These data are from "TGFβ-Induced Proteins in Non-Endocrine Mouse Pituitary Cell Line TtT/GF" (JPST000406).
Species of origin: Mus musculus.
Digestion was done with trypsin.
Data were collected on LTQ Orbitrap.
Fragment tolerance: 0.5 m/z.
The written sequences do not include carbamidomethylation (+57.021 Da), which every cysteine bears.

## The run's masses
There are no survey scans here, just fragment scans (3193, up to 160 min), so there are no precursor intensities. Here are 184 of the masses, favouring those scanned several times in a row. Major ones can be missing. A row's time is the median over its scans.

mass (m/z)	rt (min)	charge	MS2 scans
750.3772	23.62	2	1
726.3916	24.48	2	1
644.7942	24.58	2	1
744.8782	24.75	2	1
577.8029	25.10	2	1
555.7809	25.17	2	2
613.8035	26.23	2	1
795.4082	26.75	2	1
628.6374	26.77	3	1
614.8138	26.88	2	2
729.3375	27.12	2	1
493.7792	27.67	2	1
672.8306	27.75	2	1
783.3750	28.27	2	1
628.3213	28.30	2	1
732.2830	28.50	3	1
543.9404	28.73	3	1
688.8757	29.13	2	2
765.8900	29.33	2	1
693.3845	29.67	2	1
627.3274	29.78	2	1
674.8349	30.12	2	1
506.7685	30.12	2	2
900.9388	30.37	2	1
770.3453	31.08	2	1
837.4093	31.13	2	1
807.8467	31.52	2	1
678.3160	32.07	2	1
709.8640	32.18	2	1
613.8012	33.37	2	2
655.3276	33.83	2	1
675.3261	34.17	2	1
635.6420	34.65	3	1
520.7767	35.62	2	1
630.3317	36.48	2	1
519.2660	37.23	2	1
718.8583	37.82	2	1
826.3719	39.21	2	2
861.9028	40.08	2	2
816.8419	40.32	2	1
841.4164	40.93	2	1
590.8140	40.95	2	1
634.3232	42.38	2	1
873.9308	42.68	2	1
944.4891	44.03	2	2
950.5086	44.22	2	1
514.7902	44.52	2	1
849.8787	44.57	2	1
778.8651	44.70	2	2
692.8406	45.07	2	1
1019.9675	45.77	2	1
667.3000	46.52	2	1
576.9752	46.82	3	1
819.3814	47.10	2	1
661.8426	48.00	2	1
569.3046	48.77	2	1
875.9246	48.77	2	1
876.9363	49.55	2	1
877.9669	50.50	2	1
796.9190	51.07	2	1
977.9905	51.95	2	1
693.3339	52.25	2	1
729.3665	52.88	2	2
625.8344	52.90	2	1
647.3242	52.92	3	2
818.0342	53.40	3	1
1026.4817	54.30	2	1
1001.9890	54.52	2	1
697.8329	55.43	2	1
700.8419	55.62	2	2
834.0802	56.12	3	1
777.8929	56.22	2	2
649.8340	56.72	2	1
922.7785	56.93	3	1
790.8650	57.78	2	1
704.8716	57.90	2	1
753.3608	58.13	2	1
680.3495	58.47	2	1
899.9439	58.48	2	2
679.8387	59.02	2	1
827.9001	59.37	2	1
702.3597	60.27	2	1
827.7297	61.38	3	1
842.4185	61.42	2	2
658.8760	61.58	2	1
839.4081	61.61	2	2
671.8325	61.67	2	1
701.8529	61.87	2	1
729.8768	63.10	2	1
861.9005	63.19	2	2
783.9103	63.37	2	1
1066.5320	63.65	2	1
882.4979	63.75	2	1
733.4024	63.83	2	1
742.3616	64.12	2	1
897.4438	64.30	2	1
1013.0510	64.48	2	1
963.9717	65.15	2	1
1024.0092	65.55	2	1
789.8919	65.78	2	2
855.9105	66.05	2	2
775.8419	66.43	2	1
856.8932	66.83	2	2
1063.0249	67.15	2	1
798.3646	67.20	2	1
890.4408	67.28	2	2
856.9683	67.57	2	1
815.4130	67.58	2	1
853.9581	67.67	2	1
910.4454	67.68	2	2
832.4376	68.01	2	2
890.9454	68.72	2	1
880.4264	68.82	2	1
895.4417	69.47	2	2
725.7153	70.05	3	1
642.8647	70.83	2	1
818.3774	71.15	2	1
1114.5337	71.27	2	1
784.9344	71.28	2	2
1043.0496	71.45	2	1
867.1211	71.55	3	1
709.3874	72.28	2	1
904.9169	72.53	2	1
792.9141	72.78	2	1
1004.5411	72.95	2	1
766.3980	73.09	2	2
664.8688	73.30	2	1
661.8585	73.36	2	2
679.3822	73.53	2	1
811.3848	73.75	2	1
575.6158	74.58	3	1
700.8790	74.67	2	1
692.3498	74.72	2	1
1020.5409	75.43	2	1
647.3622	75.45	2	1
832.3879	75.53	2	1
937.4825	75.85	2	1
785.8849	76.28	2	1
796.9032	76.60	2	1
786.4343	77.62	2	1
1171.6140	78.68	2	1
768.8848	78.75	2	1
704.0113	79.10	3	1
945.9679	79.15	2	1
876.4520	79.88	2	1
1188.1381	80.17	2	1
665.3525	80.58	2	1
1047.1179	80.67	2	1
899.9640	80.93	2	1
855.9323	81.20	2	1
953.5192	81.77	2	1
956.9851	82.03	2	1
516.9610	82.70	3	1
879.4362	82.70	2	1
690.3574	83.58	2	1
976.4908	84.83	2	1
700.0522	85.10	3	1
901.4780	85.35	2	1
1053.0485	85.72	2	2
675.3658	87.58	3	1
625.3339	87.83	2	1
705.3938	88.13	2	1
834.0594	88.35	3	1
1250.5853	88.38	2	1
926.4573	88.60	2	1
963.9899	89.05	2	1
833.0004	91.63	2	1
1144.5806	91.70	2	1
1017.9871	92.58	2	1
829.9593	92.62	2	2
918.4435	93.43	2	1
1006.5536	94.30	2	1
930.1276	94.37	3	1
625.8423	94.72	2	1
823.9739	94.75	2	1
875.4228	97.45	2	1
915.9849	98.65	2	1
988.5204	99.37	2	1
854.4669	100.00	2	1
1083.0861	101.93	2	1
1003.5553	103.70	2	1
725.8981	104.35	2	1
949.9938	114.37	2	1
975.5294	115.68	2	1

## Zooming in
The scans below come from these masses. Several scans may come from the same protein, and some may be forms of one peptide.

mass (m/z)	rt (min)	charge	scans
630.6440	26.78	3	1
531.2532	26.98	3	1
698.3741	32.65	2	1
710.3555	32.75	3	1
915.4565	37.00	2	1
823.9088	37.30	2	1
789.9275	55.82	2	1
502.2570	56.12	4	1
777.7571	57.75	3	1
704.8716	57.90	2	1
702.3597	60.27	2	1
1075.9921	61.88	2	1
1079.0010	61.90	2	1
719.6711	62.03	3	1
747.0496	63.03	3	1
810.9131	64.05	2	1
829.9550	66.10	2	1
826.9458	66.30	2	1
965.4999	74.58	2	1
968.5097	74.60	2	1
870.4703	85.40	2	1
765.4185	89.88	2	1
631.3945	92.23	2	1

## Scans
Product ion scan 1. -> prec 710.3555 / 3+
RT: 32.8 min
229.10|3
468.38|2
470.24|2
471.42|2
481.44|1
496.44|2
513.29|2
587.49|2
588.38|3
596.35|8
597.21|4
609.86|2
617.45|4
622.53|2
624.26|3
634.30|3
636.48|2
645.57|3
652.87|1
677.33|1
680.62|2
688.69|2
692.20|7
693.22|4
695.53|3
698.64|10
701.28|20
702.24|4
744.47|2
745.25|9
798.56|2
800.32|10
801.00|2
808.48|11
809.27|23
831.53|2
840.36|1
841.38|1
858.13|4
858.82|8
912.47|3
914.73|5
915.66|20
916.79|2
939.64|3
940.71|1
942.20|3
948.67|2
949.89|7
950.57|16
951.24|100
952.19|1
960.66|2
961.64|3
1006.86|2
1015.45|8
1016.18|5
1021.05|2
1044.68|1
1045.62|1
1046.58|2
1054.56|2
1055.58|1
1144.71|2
Best match: VEANVQAGAGEGK[+6.0201]WEESEVK[+6.0201], probability 99%
Source protein: AHNAK nucleoprotein (Ahnak, E9Q616)
Peak identities: y4+ = 468.38; y7+ = 912.47; y8+ = 1046.58; y11++ = 645.57; y14++ = 745.25; y15++ = 809.27; y16++ = 858.82; y17++ = 915.66; y18++ = 951.24; y19++ = 1015.45; b2+ = 229.10; b5+ = 513.29; b18++ = 939.64; b6-NH3+ = 624.26; y15-H2O++ or y15-NH3++ = 800.32

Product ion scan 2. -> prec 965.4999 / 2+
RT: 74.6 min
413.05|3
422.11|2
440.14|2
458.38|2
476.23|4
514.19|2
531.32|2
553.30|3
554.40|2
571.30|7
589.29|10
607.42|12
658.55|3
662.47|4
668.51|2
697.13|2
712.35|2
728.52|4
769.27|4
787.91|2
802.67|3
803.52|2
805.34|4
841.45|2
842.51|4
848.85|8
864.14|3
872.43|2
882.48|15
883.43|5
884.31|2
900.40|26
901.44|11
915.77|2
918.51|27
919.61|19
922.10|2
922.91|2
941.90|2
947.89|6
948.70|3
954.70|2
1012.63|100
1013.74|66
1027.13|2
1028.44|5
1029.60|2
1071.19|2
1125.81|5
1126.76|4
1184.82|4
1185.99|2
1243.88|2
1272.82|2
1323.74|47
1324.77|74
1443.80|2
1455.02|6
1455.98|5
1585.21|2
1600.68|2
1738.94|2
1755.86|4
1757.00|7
Best match: TSSAEMPTIPLGSAVEAIR, probability 99%
Source protein: MICOS complex subunit Mic60 (Immt, Q8CAQ8)
Peak identities: y6+ = 658.55; y8+ = 802.67; y10+ = 1012.63; y11+ = 1125.81; y13+ = 1323.74; y13++ = 662.47; y14+ = 1455.02; b5+ = 476.23; b6+ = 607.42; b8+ = 805.34; b9+ = 918.51; b18+ = 1755.86; y7-NH3+ = 728.52; b6-H2O+ = 589.29; b9-H2O+ = 900.40; b9-H2O+ isotope = 901.44; b9+ isotope = 919.61; y10+ isotope = 1013.74; y11+ isotope = 1126.76; y14+ isotope = 1455.98

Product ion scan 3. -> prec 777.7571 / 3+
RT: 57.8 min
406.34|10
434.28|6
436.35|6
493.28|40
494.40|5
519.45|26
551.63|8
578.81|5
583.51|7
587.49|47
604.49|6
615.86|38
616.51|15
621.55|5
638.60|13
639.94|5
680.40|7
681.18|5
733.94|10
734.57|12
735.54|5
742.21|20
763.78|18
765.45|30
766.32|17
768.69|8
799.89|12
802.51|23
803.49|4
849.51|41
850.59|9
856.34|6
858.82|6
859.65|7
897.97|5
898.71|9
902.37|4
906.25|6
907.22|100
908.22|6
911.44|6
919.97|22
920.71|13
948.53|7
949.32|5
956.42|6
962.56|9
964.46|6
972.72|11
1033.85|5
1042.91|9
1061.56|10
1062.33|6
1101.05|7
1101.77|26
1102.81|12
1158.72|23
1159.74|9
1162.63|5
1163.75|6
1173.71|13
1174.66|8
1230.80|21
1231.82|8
Best match: IK[+6.0201]GDVPSVGLEGPNIDLQGPEGK[+6.0201], probability 99%
Source protein: AHNAK nucleoprotein (Ahnak, E9Q616)
Peak identities: y4+ = 436.35; y5+ = 493.28; y6+ = 621.55; y7+ = 734.57; y8+ = 849.51; y9+ = 962.56; y11+ = 1173.71; y11++ = 587.49; y12+ = 1230.80; y12++ = 615.86; y13++ = 680.40; y15++ = 765.45; y18++ = 907.22; y21++ = 1042.91; b5+ = 519.45; b6+ = 616.51; b8+ = 802.51; b9+ = 859.65; b10+ = 972.72; b11+ = 1101.77; b11++ = 551.63; b12+ = 1158.72; b15++ = 742.21; b16++ = 799.89; b18++ = 919.97; b21++ = 1061.56; y6-NH3+ = 604.49; y5+ isotope = 494.40; y7+ isotope = 735.54; b8+ isotope = 803.49; y8+ isotope = 850.59; b11+ isotope = 1102.81; b12+ isotope = 1159.74; y11+ isotope = 1174.66; y12+ isotope = 1231.82

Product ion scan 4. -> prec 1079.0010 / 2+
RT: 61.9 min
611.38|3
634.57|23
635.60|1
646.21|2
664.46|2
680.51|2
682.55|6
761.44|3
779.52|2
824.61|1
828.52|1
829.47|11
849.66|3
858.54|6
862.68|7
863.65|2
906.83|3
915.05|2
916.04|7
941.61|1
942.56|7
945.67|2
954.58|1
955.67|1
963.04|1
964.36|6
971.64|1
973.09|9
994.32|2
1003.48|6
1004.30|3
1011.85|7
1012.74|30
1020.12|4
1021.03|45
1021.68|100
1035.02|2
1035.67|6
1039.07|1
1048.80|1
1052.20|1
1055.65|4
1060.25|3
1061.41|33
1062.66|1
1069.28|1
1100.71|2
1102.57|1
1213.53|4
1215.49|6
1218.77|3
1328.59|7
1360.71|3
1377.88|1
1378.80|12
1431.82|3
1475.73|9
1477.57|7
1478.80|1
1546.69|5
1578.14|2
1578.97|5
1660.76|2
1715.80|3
Best match: DPNDHTVCYLLFANQSEK[+6.0201], probability 99%
Source protein: NADH-cytochrome b5 reductase 3 (Cyb5r3, Q9DCN2)
Peak identities: y5+ = 611.38; y6+ = 682.55; y7+ = 829.47; y8+ = 942.56; y9+ = 1055.65; y10+ = 1218.77; y11+ = 1378.80; y13+ = 1578.97; y14+ = 1715.80; y14++ = 858.54; y15++ = 916.04; y16++ = 973.09; y17++ = 1021.68; b7+ = 779.52; b10+ = 1215.49; b11+ = 1328.59; b12+ = 1475.73; b13+ = 1546.69; y11-H2O+ = 1360.71; y17-H2O++ = 1012.74; b7-H2O+ = 761.44

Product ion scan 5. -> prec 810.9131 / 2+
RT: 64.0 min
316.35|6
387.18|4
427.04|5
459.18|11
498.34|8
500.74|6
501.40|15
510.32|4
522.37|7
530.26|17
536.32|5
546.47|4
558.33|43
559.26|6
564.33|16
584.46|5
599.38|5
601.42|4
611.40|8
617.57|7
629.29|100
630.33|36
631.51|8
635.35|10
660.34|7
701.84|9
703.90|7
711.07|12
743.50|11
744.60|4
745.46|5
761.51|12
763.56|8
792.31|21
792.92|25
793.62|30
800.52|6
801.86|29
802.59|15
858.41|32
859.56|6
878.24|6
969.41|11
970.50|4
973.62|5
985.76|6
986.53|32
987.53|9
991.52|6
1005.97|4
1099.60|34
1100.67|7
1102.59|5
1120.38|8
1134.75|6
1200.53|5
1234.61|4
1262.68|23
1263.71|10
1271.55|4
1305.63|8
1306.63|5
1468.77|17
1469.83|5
Best match: VTSAYLQDIENAYK[+6.0201], probability 99%
Source protein: NADH dehydrogenase [ubiquinone] 1 alpha subcomplex subunit 10, mitochondrial (Ndufa10, Q99LC3)
Peak identities: y2+ = 316.35; y3+ = 387.18; y4+ = 501.40; y6+ = 743.50; y7+ = 858.41; y8+ = 986.53; y9+ = 1099.60; y10+ = 1262.68; y12++ = 711.07; y13++ = 761.51; b5+ = 522.37; b6+ = 635.35; b7+ = 763.56; b9+ = 991.52; b11+ = 1234.61; b12+ = 1305.63; b13+ = 1468.77; y8-NH3+ = 969.41; y12-H2O++ = 701.84; b7-H2O+ = 745.46; b9-H2O+ = 973.62; b10-H2O+ = 1102.59; prec-H2O++ = 801.86; y6+ isotope = 744.60; y7+ isotope = 859.56; y8-NH3+ isotope = 970.50; y8+ isotope = 987.53; y9+ isotope = 1100.67; y10+ isotope = 1263.71; b12+ isotope = 1306.63; b13+ isotope = 1469.83

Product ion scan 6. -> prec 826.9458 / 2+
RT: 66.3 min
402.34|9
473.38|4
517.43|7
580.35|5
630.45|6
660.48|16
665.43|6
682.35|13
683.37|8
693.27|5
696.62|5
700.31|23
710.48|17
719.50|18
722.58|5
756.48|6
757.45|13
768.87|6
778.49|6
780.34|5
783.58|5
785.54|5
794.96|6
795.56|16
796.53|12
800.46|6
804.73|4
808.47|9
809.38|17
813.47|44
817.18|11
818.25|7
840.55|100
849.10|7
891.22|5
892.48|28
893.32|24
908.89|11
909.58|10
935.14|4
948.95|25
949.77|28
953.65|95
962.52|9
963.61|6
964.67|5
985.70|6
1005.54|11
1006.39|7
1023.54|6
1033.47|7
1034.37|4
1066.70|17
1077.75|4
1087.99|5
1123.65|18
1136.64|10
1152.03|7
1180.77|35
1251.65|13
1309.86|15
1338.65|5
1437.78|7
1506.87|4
Best match: SQQEGGILPLLDSPAK, probability 99%
Source protein: UDP-glucuronosyltransferase 1A7 (Ugt1a7, Q6ZQM8)
Peak identities: y4+ = 402.34; y5+ = 517.43; y6+ = 630.45; y8+ = 840.55; y9+ = 953.65; y10+ = 1066.70; y11+ = 1123.65; y12+ = 1180.77; y13+ = 1309.86; y14+ = 1437.78; y14++ = 719.50; y15++ = 783.58; b4+ = 473.38; b7+ = 700.31; b8+ = 813.47; b10+ = 1023.54; b11+ = 1136.64; b12+ = 1251.65; b13+ = 1338.65; b15+ = 1506.87; y14-H2O++ = 710.48; b7-H2O+ = 682.35; b8-H2O+ = 795.56; b9-H2O+ = 892.48; b10-H2O+ = 1005.54; a8+ = 785.54; b10-H2O+ isotope = 1006.39

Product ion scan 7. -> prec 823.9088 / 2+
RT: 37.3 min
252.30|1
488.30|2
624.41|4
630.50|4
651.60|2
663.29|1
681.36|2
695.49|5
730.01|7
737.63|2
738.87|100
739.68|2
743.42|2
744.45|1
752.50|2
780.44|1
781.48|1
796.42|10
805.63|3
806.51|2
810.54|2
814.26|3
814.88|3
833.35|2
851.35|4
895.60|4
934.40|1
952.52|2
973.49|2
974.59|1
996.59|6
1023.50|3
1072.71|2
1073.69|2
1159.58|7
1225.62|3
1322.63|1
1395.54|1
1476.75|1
Best match: VAPGYYTVTAEQDAR[+6.0201], probability 99%
Source protein: Integrin beta-4 (Itgb4, A2A863)
Peak identities: y2+ = 252.30; y5+ = 624.41; y6+ = 695.49; y7+ = 796.42; y8+ = 895.60; y9+ = 996.59; y10+ = 1159.58; y13++ = 738.87; b5+ = 488.30; b7+ = 752.50; b8+ = 851.35; b9+ = 952.52; b10+ = 1023.50; y13-H2O++ = 730.01; b8-H2O+ = 833.35; prec-H2O++ = 814.88

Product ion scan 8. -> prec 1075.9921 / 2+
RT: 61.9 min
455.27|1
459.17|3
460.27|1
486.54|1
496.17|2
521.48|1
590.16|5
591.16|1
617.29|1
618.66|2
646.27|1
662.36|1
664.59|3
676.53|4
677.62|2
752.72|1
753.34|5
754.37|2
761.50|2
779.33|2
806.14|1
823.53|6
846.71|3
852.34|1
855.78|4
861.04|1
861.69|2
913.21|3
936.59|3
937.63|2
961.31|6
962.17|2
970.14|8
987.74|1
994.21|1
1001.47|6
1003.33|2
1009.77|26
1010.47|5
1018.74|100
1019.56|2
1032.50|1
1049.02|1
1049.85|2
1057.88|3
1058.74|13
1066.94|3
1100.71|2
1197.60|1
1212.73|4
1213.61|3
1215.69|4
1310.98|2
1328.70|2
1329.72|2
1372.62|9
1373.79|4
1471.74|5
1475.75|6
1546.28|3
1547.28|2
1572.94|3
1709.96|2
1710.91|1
Compared with scan 4, the neutral mass is about 6.02 Da lighter. Recurring here: scan 4's b7+, b10+, b11+ and b12+. Moved by the same mass: that scan's y6+ to 676.53, y7+ to 823.53, y8+ to 936.59, y10+ to 1212.73, y11+ to 1372.62.
Best match: DPNDHTVCYLLFANQSEK, probability 99%
Source protein: NADH-cytochrome b5 reductase 3 (Cyb5r3, Q9DCN2)
Peak identities: y6+ = 676.53; y7+ = 823.53; y8+ = 936.59; y10+ = 1212.73; y11+ = 1372.62; y12+ = 1471.74; y13+ = 1572.94; y14+ = 1709.96; y14++ = 855.78; y15++ = 913.21; y16++ = 970.14; y17++ = 1018.74; b7+ = 779.33; b10+ = 1215.69; b11+ = 1328.70; b12+ = 1475.75; y17-H2O++ = 1009.77; b7-H2O+ = 761.50; y6+ isotope = 677.62; y8+ isotope = 937.63; y10+ isotope = 1213.61; b11+ isotope = 1329.72; y11+ isotope = 1373.79; y14+ isotope = 1710.91

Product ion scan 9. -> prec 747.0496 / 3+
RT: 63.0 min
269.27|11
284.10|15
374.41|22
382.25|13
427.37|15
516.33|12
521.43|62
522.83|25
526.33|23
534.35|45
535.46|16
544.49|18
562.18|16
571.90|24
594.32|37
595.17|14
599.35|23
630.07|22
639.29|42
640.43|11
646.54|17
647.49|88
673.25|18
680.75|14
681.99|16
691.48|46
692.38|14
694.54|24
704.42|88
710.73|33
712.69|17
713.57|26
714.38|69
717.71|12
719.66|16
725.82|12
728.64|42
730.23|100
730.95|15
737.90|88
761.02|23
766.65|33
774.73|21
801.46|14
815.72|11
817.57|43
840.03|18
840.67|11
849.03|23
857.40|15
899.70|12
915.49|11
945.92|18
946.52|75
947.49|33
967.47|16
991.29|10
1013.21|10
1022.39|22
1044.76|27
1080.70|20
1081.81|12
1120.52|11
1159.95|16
Best match: VPDVDISSPGINVEAPDIHMK[+6.0201], probability 99%
Source protein: AHNAK nucleoprotein (Ahnak, E9Q616)
Peak identities: y4+ = 534.35; y7+ = 817.57; y8+ = 946.52; y16++ = 857.40; y19++ = 1022.39; y19+++ = 681.99; b5+ = 526.33; b6+ = 639.29; b10+ = 967.47; b11+ = 1080.70; b13++ = 647.49; y4-H2O+ = 516.33; y2+ or a3+ = 284.10; y4+ isotope = 535.46; b6+ isotope = 640.43; y8+ isotope = 947.49; b11+ isotope = 1081.81

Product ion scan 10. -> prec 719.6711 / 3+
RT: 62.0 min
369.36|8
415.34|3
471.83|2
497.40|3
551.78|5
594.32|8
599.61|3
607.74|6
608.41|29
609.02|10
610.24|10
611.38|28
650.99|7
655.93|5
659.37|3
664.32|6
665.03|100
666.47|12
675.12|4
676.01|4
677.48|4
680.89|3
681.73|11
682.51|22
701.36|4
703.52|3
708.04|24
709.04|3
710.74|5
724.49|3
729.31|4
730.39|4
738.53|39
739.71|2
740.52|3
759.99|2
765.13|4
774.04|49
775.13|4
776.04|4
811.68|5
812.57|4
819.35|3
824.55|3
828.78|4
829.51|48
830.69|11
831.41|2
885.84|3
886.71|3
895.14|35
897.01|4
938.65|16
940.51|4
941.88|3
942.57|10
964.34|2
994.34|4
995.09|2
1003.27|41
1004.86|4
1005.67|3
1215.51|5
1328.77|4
The same neutral mass as scan 4, in a different charge state and at about the same time. Shared peaks include that scan's b10+, b11+, y5+, y6+, y7+ and y8+.
Best match: DPNDHTVCYLLFANQSEK[+6.0201], probability 99%
Source protein: NADH-cytochrome b5 reductase 3 (Cyb5r3, Q9DCN2)
Peak identities: y3+ = 369.36; y4+ = 497.40; y5+ = 611.38; y6+ = 682.51; y7+ = 829.51; y7++ = 415.34; y8+ = 942.57; y8++ = 471.83; y10++ = 610.24; y17+++ = 681.73; b9++ = 551.78; b10+ = 1215.51; b10++ = 608.41; b11+ = 1328.77; b11++ = 665.03; b12++ = 738.53; b13++ = 774.04; b15++ = 895.14; b16++ = 938.65; b17++ = 1003.27; y5-NH3+ = 594.32; y7+ isotope = 830.69

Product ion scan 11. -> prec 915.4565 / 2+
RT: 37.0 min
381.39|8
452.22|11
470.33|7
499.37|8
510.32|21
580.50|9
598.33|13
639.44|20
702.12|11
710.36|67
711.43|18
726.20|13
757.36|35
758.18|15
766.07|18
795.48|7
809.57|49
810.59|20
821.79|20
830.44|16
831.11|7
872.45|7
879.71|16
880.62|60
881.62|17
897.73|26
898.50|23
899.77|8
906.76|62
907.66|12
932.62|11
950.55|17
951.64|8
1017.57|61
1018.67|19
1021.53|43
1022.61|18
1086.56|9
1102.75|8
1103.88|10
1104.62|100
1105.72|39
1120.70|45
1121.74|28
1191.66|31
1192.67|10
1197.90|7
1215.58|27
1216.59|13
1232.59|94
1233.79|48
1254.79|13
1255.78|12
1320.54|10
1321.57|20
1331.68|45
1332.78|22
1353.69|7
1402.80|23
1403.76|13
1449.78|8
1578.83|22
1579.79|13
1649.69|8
Best match: GIEQAVQSHAVAEEEAR[+6.0201], probability 99%
Source protein: MICOS complex subunit Mic60 (Immt, Q8CAQ8)
Peak identities: y3+ = 381.39; y4+ = 510.32; y5+ = 639.44; y6+ = 710.36; y7+ = 809.57; y8+ = 880.62; y9+ = 1017.57; y10+ = 1104.62; y11+ = 1232.59; y12+ = 1331.68; y13+ = 1402.80; y13++ = 702.12; y14++ = 766.07; y15++ = 830.44; b5+ = 499.37; b6+ = 598.33; b9+ = 950.55; b10+ = 1021.53; b11+ = 1120.70; b12+ = 1191.66; b14+ = 1449.78; b15+ = 1578.83; b16+ = 1649.69; y10-H2O+ = 1086.56; b6-H2O+ = 580.50; b8-H2O+ = 795.48; b9-H2O+ = 932.62; prec-H2O++ = 906.76; y6+ isotope = 711.43; y7+ isotope = 810.59; y8+ isotope = 881.62; b9+ isotope = 951.64; y9+ isotope = 1018.67; b10+ isotope = 1022.61; y10+ isotope = 1105.72; b11+ isotope = 1121.74; b12+ isotope = 1192.67; y11+ isotope = 1233.79; y12+ isotope = 1332.78; y13+ isotope = 1403.76; b15+ isotope = 1579.79

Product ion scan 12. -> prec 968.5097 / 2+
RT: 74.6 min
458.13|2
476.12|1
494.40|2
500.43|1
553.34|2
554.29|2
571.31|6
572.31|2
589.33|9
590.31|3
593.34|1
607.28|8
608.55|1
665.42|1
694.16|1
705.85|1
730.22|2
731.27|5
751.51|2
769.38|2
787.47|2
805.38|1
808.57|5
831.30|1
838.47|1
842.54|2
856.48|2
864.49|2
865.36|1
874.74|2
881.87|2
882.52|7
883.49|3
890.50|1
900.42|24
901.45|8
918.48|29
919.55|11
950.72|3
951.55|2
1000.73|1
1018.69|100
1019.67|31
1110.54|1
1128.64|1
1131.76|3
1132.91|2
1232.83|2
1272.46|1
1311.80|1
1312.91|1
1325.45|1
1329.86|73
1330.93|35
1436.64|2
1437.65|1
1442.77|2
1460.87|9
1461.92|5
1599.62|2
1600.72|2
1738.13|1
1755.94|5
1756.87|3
Relative to scan 2, the neutral mass is about 6.02 Da heavier. Shared peaks include scan 2's b6+, b9+ and b18+. Moved by the same mass: that scan's y8+ to 808.57, y10+ to 1018.69, y11+ to 1131.76, y13+ to 1329.86, y14+ to 1460.87.
Best match: TSSAEMPTIPLGSAVEAIR[+6.0201], probability 99%
Source protein: MICOS complex subunit Mic60 (Immt, Q8CAQ8)
Peak identities: y4+ = 494.40; y7+ = 751.51; y8+ = 808.57; y10+ = 1018.69; y11+ = 1131.76; y13+ = 1329.86; y14+ = 1460.87; y14++ = 731.27; y17++ = 874.74; b6+ = 607.28; b9+ = 918.48; b11+ = 1128.64; b18+ = 1755.94; b5-H2O+ = 458.13; b6-H2O+ = 589.33; b8-H2O+ = 787.47; b9-H2O+ = 900.42; b9-H2O+ isotope = 901.45; b9+ isotope = 919.55; y10+ isotope = 1019.67; y11+ isotope = 1132.91; y13+ isotope = 1330.93; y14+ isotope = 1461.92; b18+ isotope = 1756.87

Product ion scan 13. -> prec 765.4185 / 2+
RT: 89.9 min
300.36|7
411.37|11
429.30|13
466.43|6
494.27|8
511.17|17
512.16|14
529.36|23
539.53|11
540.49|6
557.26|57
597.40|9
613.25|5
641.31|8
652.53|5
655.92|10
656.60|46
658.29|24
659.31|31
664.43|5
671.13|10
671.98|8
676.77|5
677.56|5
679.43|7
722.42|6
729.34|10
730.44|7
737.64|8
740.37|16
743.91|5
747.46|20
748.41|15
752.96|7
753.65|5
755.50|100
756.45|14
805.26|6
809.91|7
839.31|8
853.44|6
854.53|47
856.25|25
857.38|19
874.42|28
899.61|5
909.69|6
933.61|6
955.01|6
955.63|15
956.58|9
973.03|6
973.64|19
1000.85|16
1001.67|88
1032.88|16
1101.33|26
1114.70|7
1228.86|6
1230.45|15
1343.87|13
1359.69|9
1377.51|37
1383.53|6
Best match: SVDNLFVVVQEFK[+6.0201], probability 99%
Source protein: tRNA (guanine(6)-N(2))-methyltransferase THUMP3 (Thumpd3, P97770)
Peak identities: y2+ = 300.36; y3+ = 429.30; y4+ = 557.26; y5+ = 656.60; y6+ = 755.50; y7+ = 854.53; y8+ = 1001.67; y9+ = 1114.70; y10+ = 1228.86; y11+ = 1343.87; b5+ = 529.36; b8+ = 874.42; b9+ = 973.64; b11+ = 1230.45; b12+ = 1377.51; y3-H2O+ = 411.37; y6-H2O+ = 737.64; b5-H2O+ = 511.17; b6-H2O+ = 658.29; b6-NH3+ = 659.31; b9-H2O+ = 955.63; b12-H2O+ = 1359.69; a7+ = 747.46

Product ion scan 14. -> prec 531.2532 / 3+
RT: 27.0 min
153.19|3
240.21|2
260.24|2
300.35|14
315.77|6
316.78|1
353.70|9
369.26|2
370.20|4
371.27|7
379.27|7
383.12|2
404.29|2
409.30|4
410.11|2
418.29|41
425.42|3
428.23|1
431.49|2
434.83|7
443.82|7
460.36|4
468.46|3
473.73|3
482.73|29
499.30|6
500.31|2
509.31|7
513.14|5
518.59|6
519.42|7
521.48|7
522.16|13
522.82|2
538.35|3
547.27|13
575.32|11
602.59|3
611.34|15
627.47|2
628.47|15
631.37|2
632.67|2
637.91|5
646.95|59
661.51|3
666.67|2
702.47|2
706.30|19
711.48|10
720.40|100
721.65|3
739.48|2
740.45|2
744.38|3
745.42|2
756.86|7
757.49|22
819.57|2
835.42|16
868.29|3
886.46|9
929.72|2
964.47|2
Best match: R[+6.0201]PAEDMEEEQAFK[+6.0201], probability 99%
Source protein: Heterogeneous nuclear ribonucleoprotein K (Hnrnpk, P61979)
Peak identities: y1+ = 153.19; y2+ = 300.35; y3+ = 371.27; y4+ = 499.30; y5+ = 628.47; y6+ = 757.49; y6++ = 379.27; y7+ = 886.46; y7++ = 443.82; y8++ = 509.31; b2+ = 260.24; b4+ = 460.36; b5+ = 575.32; b6++ = 353.70; b7+ = 835.42; b7++ = 418.29; b8+ = 964.47; b8++ = 482.73; b9++ = 547.27; b11++ = 646.95; b12++ = 720.40; b12-H2O++ = 711.48; b10++ or y5-NH3+ = 611.34; b6+ or y12-H2O++ = 706.30; y4+ isotope = 500.31

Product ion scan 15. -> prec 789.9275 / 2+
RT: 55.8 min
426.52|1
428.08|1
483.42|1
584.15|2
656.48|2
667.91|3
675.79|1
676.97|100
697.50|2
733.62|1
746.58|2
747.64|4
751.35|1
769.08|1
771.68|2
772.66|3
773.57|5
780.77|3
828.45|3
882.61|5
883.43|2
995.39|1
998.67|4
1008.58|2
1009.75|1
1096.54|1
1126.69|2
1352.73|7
Best match: ILPEQGLMLTGSADK[+6.0201], probability 99%
Source protein: Phospholipase A-2-activating protein (Plaa, P27612)
Peak identities: y6+ = 584.15; y7+ = 697.50; y8+ = 828.45; y10+ = 998.67; y11+ = 1126.69; y13+ = 1352.73; y13++ = 676.97; b8+ = 882.61; y13-H2O++ = 667.91; b8+ isotope = 883.43

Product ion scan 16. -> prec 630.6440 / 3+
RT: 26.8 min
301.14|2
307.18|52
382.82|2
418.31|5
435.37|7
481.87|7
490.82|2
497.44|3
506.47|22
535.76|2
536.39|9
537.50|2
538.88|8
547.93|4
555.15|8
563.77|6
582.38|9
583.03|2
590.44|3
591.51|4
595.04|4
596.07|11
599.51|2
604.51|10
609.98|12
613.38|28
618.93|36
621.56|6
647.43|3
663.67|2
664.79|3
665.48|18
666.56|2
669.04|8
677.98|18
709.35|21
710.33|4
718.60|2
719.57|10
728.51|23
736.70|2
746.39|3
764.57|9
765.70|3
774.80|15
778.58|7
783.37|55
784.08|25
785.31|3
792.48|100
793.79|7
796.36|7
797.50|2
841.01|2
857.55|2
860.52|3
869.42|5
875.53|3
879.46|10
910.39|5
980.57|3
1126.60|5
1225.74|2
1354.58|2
Best match: HEVTEISNTDVETQPGK[+6.0201], probability 99%
Source protein: AHNAK nucleoprotein (Ahnak, E9Q616)
Peak identities: y3+ = 307.18; y4+ = 435.37; y5+ = 536.39; y6+ = 665.48; y7+ = 764.57; y8+ = 879.46; y9+ = 980.57; y10++ = 547.93; y11++ = 591.51; b5+ = 596.07; b6+ = 709.35; b7+ = 796.36; b8+ = 910.39; b9++ = 506.47; b10+ = 1126.60; b10++ = 563.77; b11+ = 1225.74; b11++ = 613.38; b12+ = 1354.58; b12++ = 677.98; b13++ = 728.51; b14++ = 792.48; b15++ = 841.01; b16++ = 869.42; y4-NH3+ = 418.31; y6-H2O+ = 647.43; y7-H2O+ = 746.39; y9-H2O++ = 481.87; y10-H2O++ = 538.88; y11-H2O++ = 582.38; b11-H2O++ = 604.51; b12-H2O++ = 669.04; b13-H2O++ = 719.57; b14-H2O++ = 783.37; b16-H2O++ = 860.52; b10-H2O++ or b10-NH3++ = 555.15; y5+ isotope = 537.50; y6+ isotope = 666.56; b6+ isotope = 710.33; y7+ isotope = 765.70; b7+ isotope = 797.50

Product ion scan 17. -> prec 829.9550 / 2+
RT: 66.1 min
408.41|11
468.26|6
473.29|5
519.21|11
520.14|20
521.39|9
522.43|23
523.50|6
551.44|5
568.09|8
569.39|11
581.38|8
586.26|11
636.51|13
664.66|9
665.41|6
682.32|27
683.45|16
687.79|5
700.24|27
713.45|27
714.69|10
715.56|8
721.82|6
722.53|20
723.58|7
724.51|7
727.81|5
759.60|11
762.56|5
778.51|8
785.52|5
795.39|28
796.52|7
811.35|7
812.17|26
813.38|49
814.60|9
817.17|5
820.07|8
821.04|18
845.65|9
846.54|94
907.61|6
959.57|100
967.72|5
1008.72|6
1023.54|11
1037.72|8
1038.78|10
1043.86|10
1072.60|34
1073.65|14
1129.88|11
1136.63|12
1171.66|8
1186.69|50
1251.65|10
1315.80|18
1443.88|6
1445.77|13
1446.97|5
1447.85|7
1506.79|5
Relative to scan 6, this peptide measures about 6.02 Da heavier. Recurring here: that scan's b4+, b7+, b8+, b10+, b11+, b12+ and b15+. Shifted by that mass: that scan's y8+ to 846.54, y9+ to 959.57, y10+ to 1072.60, y12+ to 1186.69, y13+ to 1315.80.
Best match: SQQEGGILPLLDSPAK[+6.0201], probability 99%
Source protein: UDP-glucuronosyltransferase 1A7 (Ugt1a7, Q6ZQM8)
Peak identities: y8+ = 846.54; y9+ = 959.57; y10+ = 1072.60; y12+ = 1186.69; y13+ = 1315.80; y14+ = 1443.88; y14++ = 722.53; b4+ = 473.29; b7+ = 700.24; b8+ = 813.38; b10+ = 1023.54; b11+ = 1136.63; b12+ = 1251.65; b15+ = 1506.79; b7-H2O+ = 682.32; b8-H2O+ = 795.39; prec-H2O++ = 821.04; y10+ isotope = 1073.65

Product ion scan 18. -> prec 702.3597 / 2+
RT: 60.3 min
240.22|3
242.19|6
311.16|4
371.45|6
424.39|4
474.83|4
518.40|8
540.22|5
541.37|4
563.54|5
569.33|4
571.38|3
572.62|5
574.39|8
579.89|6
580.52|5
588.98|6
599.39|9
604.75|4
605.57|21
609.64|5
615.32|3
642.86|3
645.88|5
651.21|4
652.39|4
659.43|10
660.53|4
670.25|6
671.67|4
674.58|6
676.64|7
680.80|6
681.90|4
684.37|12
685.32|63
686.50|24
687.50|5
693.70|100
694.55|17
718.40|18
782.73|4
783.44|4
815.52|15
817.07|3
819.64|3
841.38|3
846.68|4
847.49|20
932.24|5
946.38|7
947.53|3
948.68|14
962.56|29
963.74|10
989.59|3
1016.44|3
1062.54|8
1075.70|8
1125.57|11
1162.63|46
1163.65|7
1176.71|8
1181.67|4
Best match: LQSLFESPDFSK[+6.0201], probability 99%
Source protein: Pigment epithelium-derived factor (Serpinf1, P97298)
Peak identities: y2+ = 240.22; y5+ = 599.39; y7+ = 815.52; y8+ = 962.56; y9+ = 1075.70; y10+ = 1162.63; b2+ = 242.19; b6+ = 718.40; b3-H2O+ = 311.16; b4-H2O+ = 424.39; b5-H2O+ = 571.38; a9+ = 989.59; prec-H2O++ = 693.70; y8+ isotope = 963.74; y10+ isotope = 1163.65

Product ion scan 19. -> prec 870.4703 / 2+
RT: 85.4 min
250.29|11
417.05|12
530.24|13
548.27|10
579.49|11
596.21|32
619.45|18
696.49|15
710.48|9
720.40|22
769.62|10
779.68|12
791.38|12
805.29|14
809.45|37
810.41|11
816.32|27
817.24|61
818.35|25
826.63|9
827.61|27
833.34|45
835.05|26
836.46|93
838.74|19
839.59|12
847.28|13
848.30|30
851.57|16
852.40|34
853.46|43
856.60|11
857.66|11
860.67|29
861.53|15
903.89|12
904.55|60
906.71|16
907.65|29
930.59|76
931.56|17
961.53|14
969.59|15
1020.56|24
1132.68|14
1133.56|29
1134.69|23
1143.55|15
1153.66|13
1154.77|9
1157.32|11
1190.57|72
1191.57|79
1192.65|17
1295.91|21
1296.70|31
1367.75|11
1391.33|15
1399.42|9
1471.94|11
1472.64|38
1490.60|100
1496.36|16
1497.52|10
Best match: VCALYILAGTVDDVPK[+6.0201], probability 99%
Source protein: Malectin (Mlec, Q6ZQI3)
Peak identities: y2+ = 250.29; y8+ = 836.46; y9+ = 907.65; y10+ = 1020.56; y11+ = 1133.56; y12+ = 1296.70; b6+ = 720.40; b7+ = 833.34; b8+ = 904.55; b9+ = 961.53; b14+ = 1490.60; b11-H2O+ = 1143.55; y5+ or a5+ = 579.49; y11+ isotope = 1134.69

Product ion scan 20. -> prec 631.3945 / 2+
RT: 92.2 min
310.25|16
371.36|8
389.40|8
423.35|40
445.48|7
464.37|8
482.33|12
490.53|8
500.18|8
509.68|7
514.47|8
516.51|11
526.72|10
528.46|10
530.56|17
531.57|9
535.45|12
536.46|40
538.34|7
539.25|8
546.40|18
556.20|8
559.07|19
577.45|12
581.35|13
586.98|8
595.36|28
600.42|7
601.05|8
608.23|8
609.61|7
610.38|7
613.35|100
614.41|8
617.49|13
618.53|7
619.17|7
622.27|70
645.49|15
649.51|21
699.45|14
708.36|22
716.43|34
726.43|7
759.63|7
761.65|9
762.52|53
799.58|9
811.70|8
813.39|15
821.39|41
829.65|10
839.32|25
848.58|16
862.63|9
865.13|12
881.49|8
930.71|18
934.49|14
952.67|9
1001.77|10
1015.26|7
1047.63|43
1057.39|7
Best match: TIDGILLLIER[+6.0201], probability 99%
Source protein: Cullin-4B (Cul4b, A2A432)
Peak identities: y2+ = 310.25; y3+ = 423.35; y4+ = 536.46; y5+ = 649.51; y6+ = 762.52; y9+ = 1047.63; b5+ = 500.18; b6+ = 613.35; b7+ = 726.43; b9+ = 952.67; b5-H2O+ = 482.33; b6-H2O+ = 595.36; b7-H2O+ = 708.36; prec-H2O++ = 622.27; b6+ isotope = 614.41

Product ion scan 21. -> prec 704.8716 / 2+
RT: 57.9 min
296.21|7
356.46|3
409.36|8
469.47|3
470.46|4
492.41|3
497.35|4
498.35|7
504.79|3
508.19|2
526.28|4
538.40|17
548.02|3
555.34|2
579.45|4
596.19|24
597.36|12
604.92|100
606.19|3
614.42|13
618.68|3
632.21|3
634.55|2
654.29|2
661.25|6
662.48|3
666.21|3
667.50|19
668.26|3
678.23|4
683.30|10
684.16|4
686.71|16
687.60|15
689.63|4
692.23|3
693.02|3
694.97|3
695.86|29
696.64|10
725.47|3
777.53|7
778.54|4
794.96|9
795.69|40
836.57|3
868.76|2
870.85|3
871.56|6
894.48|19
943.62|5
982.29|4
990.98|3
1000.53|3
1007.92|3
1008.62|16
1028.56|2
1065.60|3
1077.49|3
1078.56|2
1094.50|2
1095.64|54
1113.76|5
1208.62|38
Best match: TVLSNVQEELDR[+6.0201], probability 99%
Source protein: Cytoplasmic dynein 1 light intermediate chain 2 (Dync1li2, Q6PDL0)
Peak identities: y3+ = 409.36; y4+ = 538.40; y5+ = 667.50; y6+ = 795.69; y7+ = 894.48; y8+ = 1008.62; y9+ = 1095.64; y10+ = 1208.62; y10++ = 604.92; b6+ = 614.42; b8+ = 871.56; b9+ = 1000.53; b10+ = 1113.76; y6-H2O+ = 777.53; y10-H2O++ = 596.19; b5-H2O+ = 497.35; b5-NH3+ = 498.35; b7-NH3+ = 725.47; prec-H2O++ = 695.86

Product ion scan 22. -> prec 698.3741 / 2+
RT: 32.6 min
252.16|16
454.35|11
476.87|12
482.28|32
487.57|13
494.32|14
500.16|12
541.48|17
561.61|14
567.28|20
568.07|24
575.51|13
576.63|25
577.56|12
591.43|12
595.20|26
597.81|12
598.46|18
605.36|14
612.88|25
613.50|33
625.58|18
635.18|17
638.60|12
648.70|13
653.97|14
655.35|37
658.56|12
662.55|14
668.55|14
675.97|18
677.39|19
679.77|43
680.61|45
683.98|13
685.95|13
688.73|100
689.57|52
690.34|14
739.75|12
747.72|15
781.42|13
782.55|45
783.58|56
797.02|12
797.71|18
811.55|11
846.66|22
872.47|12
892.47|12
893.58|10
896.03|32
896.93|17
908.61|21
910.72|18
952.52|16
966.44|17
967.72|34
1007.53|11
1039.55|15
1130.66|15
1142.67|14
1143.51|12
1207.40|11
Best match: EAVEAIQNSTSIK[+6.0201], probability 99%
Source protein: Cullin-4B (Cul4b, A2A432)
Peak identities: y4+ = 454.35; y5+ = 541.48; y6+ = 655.35; y7+ = 783.58; y9+ = 967.72; y11++ = 598.46; b5+ = 500.16; b6+ = 613.50; b11+ = 1130.66; b5-H2O+ = 482.28

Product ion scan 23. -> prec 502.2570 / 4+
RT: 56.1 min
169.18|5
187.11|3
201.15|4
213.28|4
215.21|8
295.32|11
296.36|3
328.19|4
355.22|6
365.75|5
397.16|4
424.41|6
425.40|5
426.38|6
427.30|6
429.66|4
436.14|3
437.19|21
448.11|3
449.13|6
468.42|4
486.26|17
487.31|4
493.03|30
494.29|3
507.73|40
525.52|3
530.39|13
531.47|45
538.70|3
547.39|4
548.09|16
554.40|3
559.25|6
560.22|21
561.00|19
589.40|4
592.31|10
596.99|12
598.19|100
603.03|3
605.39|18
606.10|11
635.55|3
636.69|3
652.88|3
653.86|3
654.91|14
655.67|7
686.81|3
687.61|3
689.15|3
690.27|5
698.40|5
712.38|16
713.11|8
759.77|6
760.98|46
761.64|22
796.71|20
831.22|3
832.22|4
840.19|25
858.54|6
Best match: VDISAPDVDVHGPDWHLK[+6.0201], probability 99%
Source protein: AHNAK nucleoprotein (Ahnak, E9Q616)
Peak identities: y4+ = 589.40; y4++ = 295.32; y7+ = 858.54; y9++ = 548.09; y10++ = 605.39; y11++ = 654.91; y11+++ = 437.19; y12++ = 712.38; y13++ = 760.98; y13+++ = 507.73; y14++ = 796.71; y14+++ = 531.47; y15++ = 840.19; y16+++ = 598.19; b2+ = 215.21; b3+ = 328.19; b5+ = 486.26; b7+ = 698.40; b4-H2O+ = 397.16; a2+ = 187.11; b5+ isotope = 487.31

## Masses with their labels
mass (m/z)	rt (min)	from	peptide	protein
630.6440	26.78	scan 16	HEVTEISNTDVETQPGK[+6.0201]	Ahnak
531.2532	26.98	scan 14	R[+6.0201]PAEDMEEEQAFK[+6.0201]	Hnrnpk
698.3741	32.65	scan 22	EAVEAIQNSTSIK[+6.0201]	Cul4b
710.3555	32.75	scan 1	VEANVQAGAGEGK[+6.0201]WEESEVK[+6.0201]	Ahnak
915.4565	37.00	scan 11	GIEQAVQSHAVAEEEAR[+6.0201]	Immt
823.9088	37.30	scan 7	VAPGYYTVTAEQDAR[+6.0201]	Itgb4
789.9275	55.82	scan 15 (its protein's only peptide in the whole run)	ILPEQGLMLTGSADK[+6.0201]	Plaa (rests on one peptide)
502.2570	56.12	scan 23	VDISAPDVDVHGPDWHLK[+6.0201]	Ahnak
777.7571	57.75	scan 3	IK[+6.0201]GDVPSVGLEGPNIDLQGPEGK[+6.0201]	Ahnak
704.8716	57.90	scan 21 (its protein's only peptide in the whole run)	TVLSNVQEELDR[+6.0201]	Dync1li2 (rests on one peptide)
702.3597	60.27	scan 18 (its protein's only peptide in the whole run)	LQSLFESPDFSK[+6.0201]	Serpinf1 (rests on one peptide)
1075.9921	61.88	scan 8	DPNDHTVCYLLFANQSEK	Cyb5r3
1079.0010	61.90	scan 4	DPNDHTVCYLLFANQSEK[+6.0201]	Cyb5r3
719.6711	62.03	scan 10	DPNDHTVCYLLFANQSEK[+6.0201]	Cyb5r3
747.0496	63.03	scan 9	VPDVDISSPGINVEAPDIHMK[+6.0201]	Ahnak
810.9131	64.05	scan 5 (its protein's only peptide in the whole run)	VTSAYLQDIENAYK[+6.0201]	Ndufa10 (rests on one peptide)
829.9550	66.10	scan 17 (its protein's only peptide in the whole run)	SQQEGGILPLLDSPAK[+6.0201]	Ugt1a7 (rests on one peptide)
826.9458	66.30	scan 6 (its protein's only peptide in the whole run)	SQQEGGILPLLDSPAK	Ugt1a7 (rests on one peptide)
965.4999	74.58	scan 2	TSSAEMPTIPLGSAVEAIR	Immt
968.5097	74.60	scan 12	TSSAEMPTIPLGSAVEAIR[+6.0201]	Immt
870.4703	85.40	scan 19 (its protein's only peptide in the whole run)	VCALYILAGTVDDVPK[+6.0201]	Mlec (rests on one peptide)
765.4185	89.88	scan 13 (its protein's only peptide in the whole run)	SVDNLFVVVQEFK[+6.0201]	Thumpd3 (rests on one peptide)
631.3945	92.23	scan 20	TIDGILLLIER[+6.0201]	Cul4b

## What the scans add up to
- Scans 1, 3, 9, 16 and 23: 5 peptides of AHNAK nucleoprotein (Ahnak, E9Q616). These scans cover residues 188-204, 4412-4429, 4899-4919, 4988-5010 and 5460-5479 of its 5656 residues.
- Scans 2, 11 and 12: 2 peptides of MICOS complex subunit Mic60 (Immt, Q8CAQ8). These scans cover residues 547-563 and 581-599 of its 757 residues.
- Scans 20 and 22: 2 peptides of Cullin-4B (Cul4b, A2A432). These scans cover residues 279-291 and 403-413 of its 970 residues.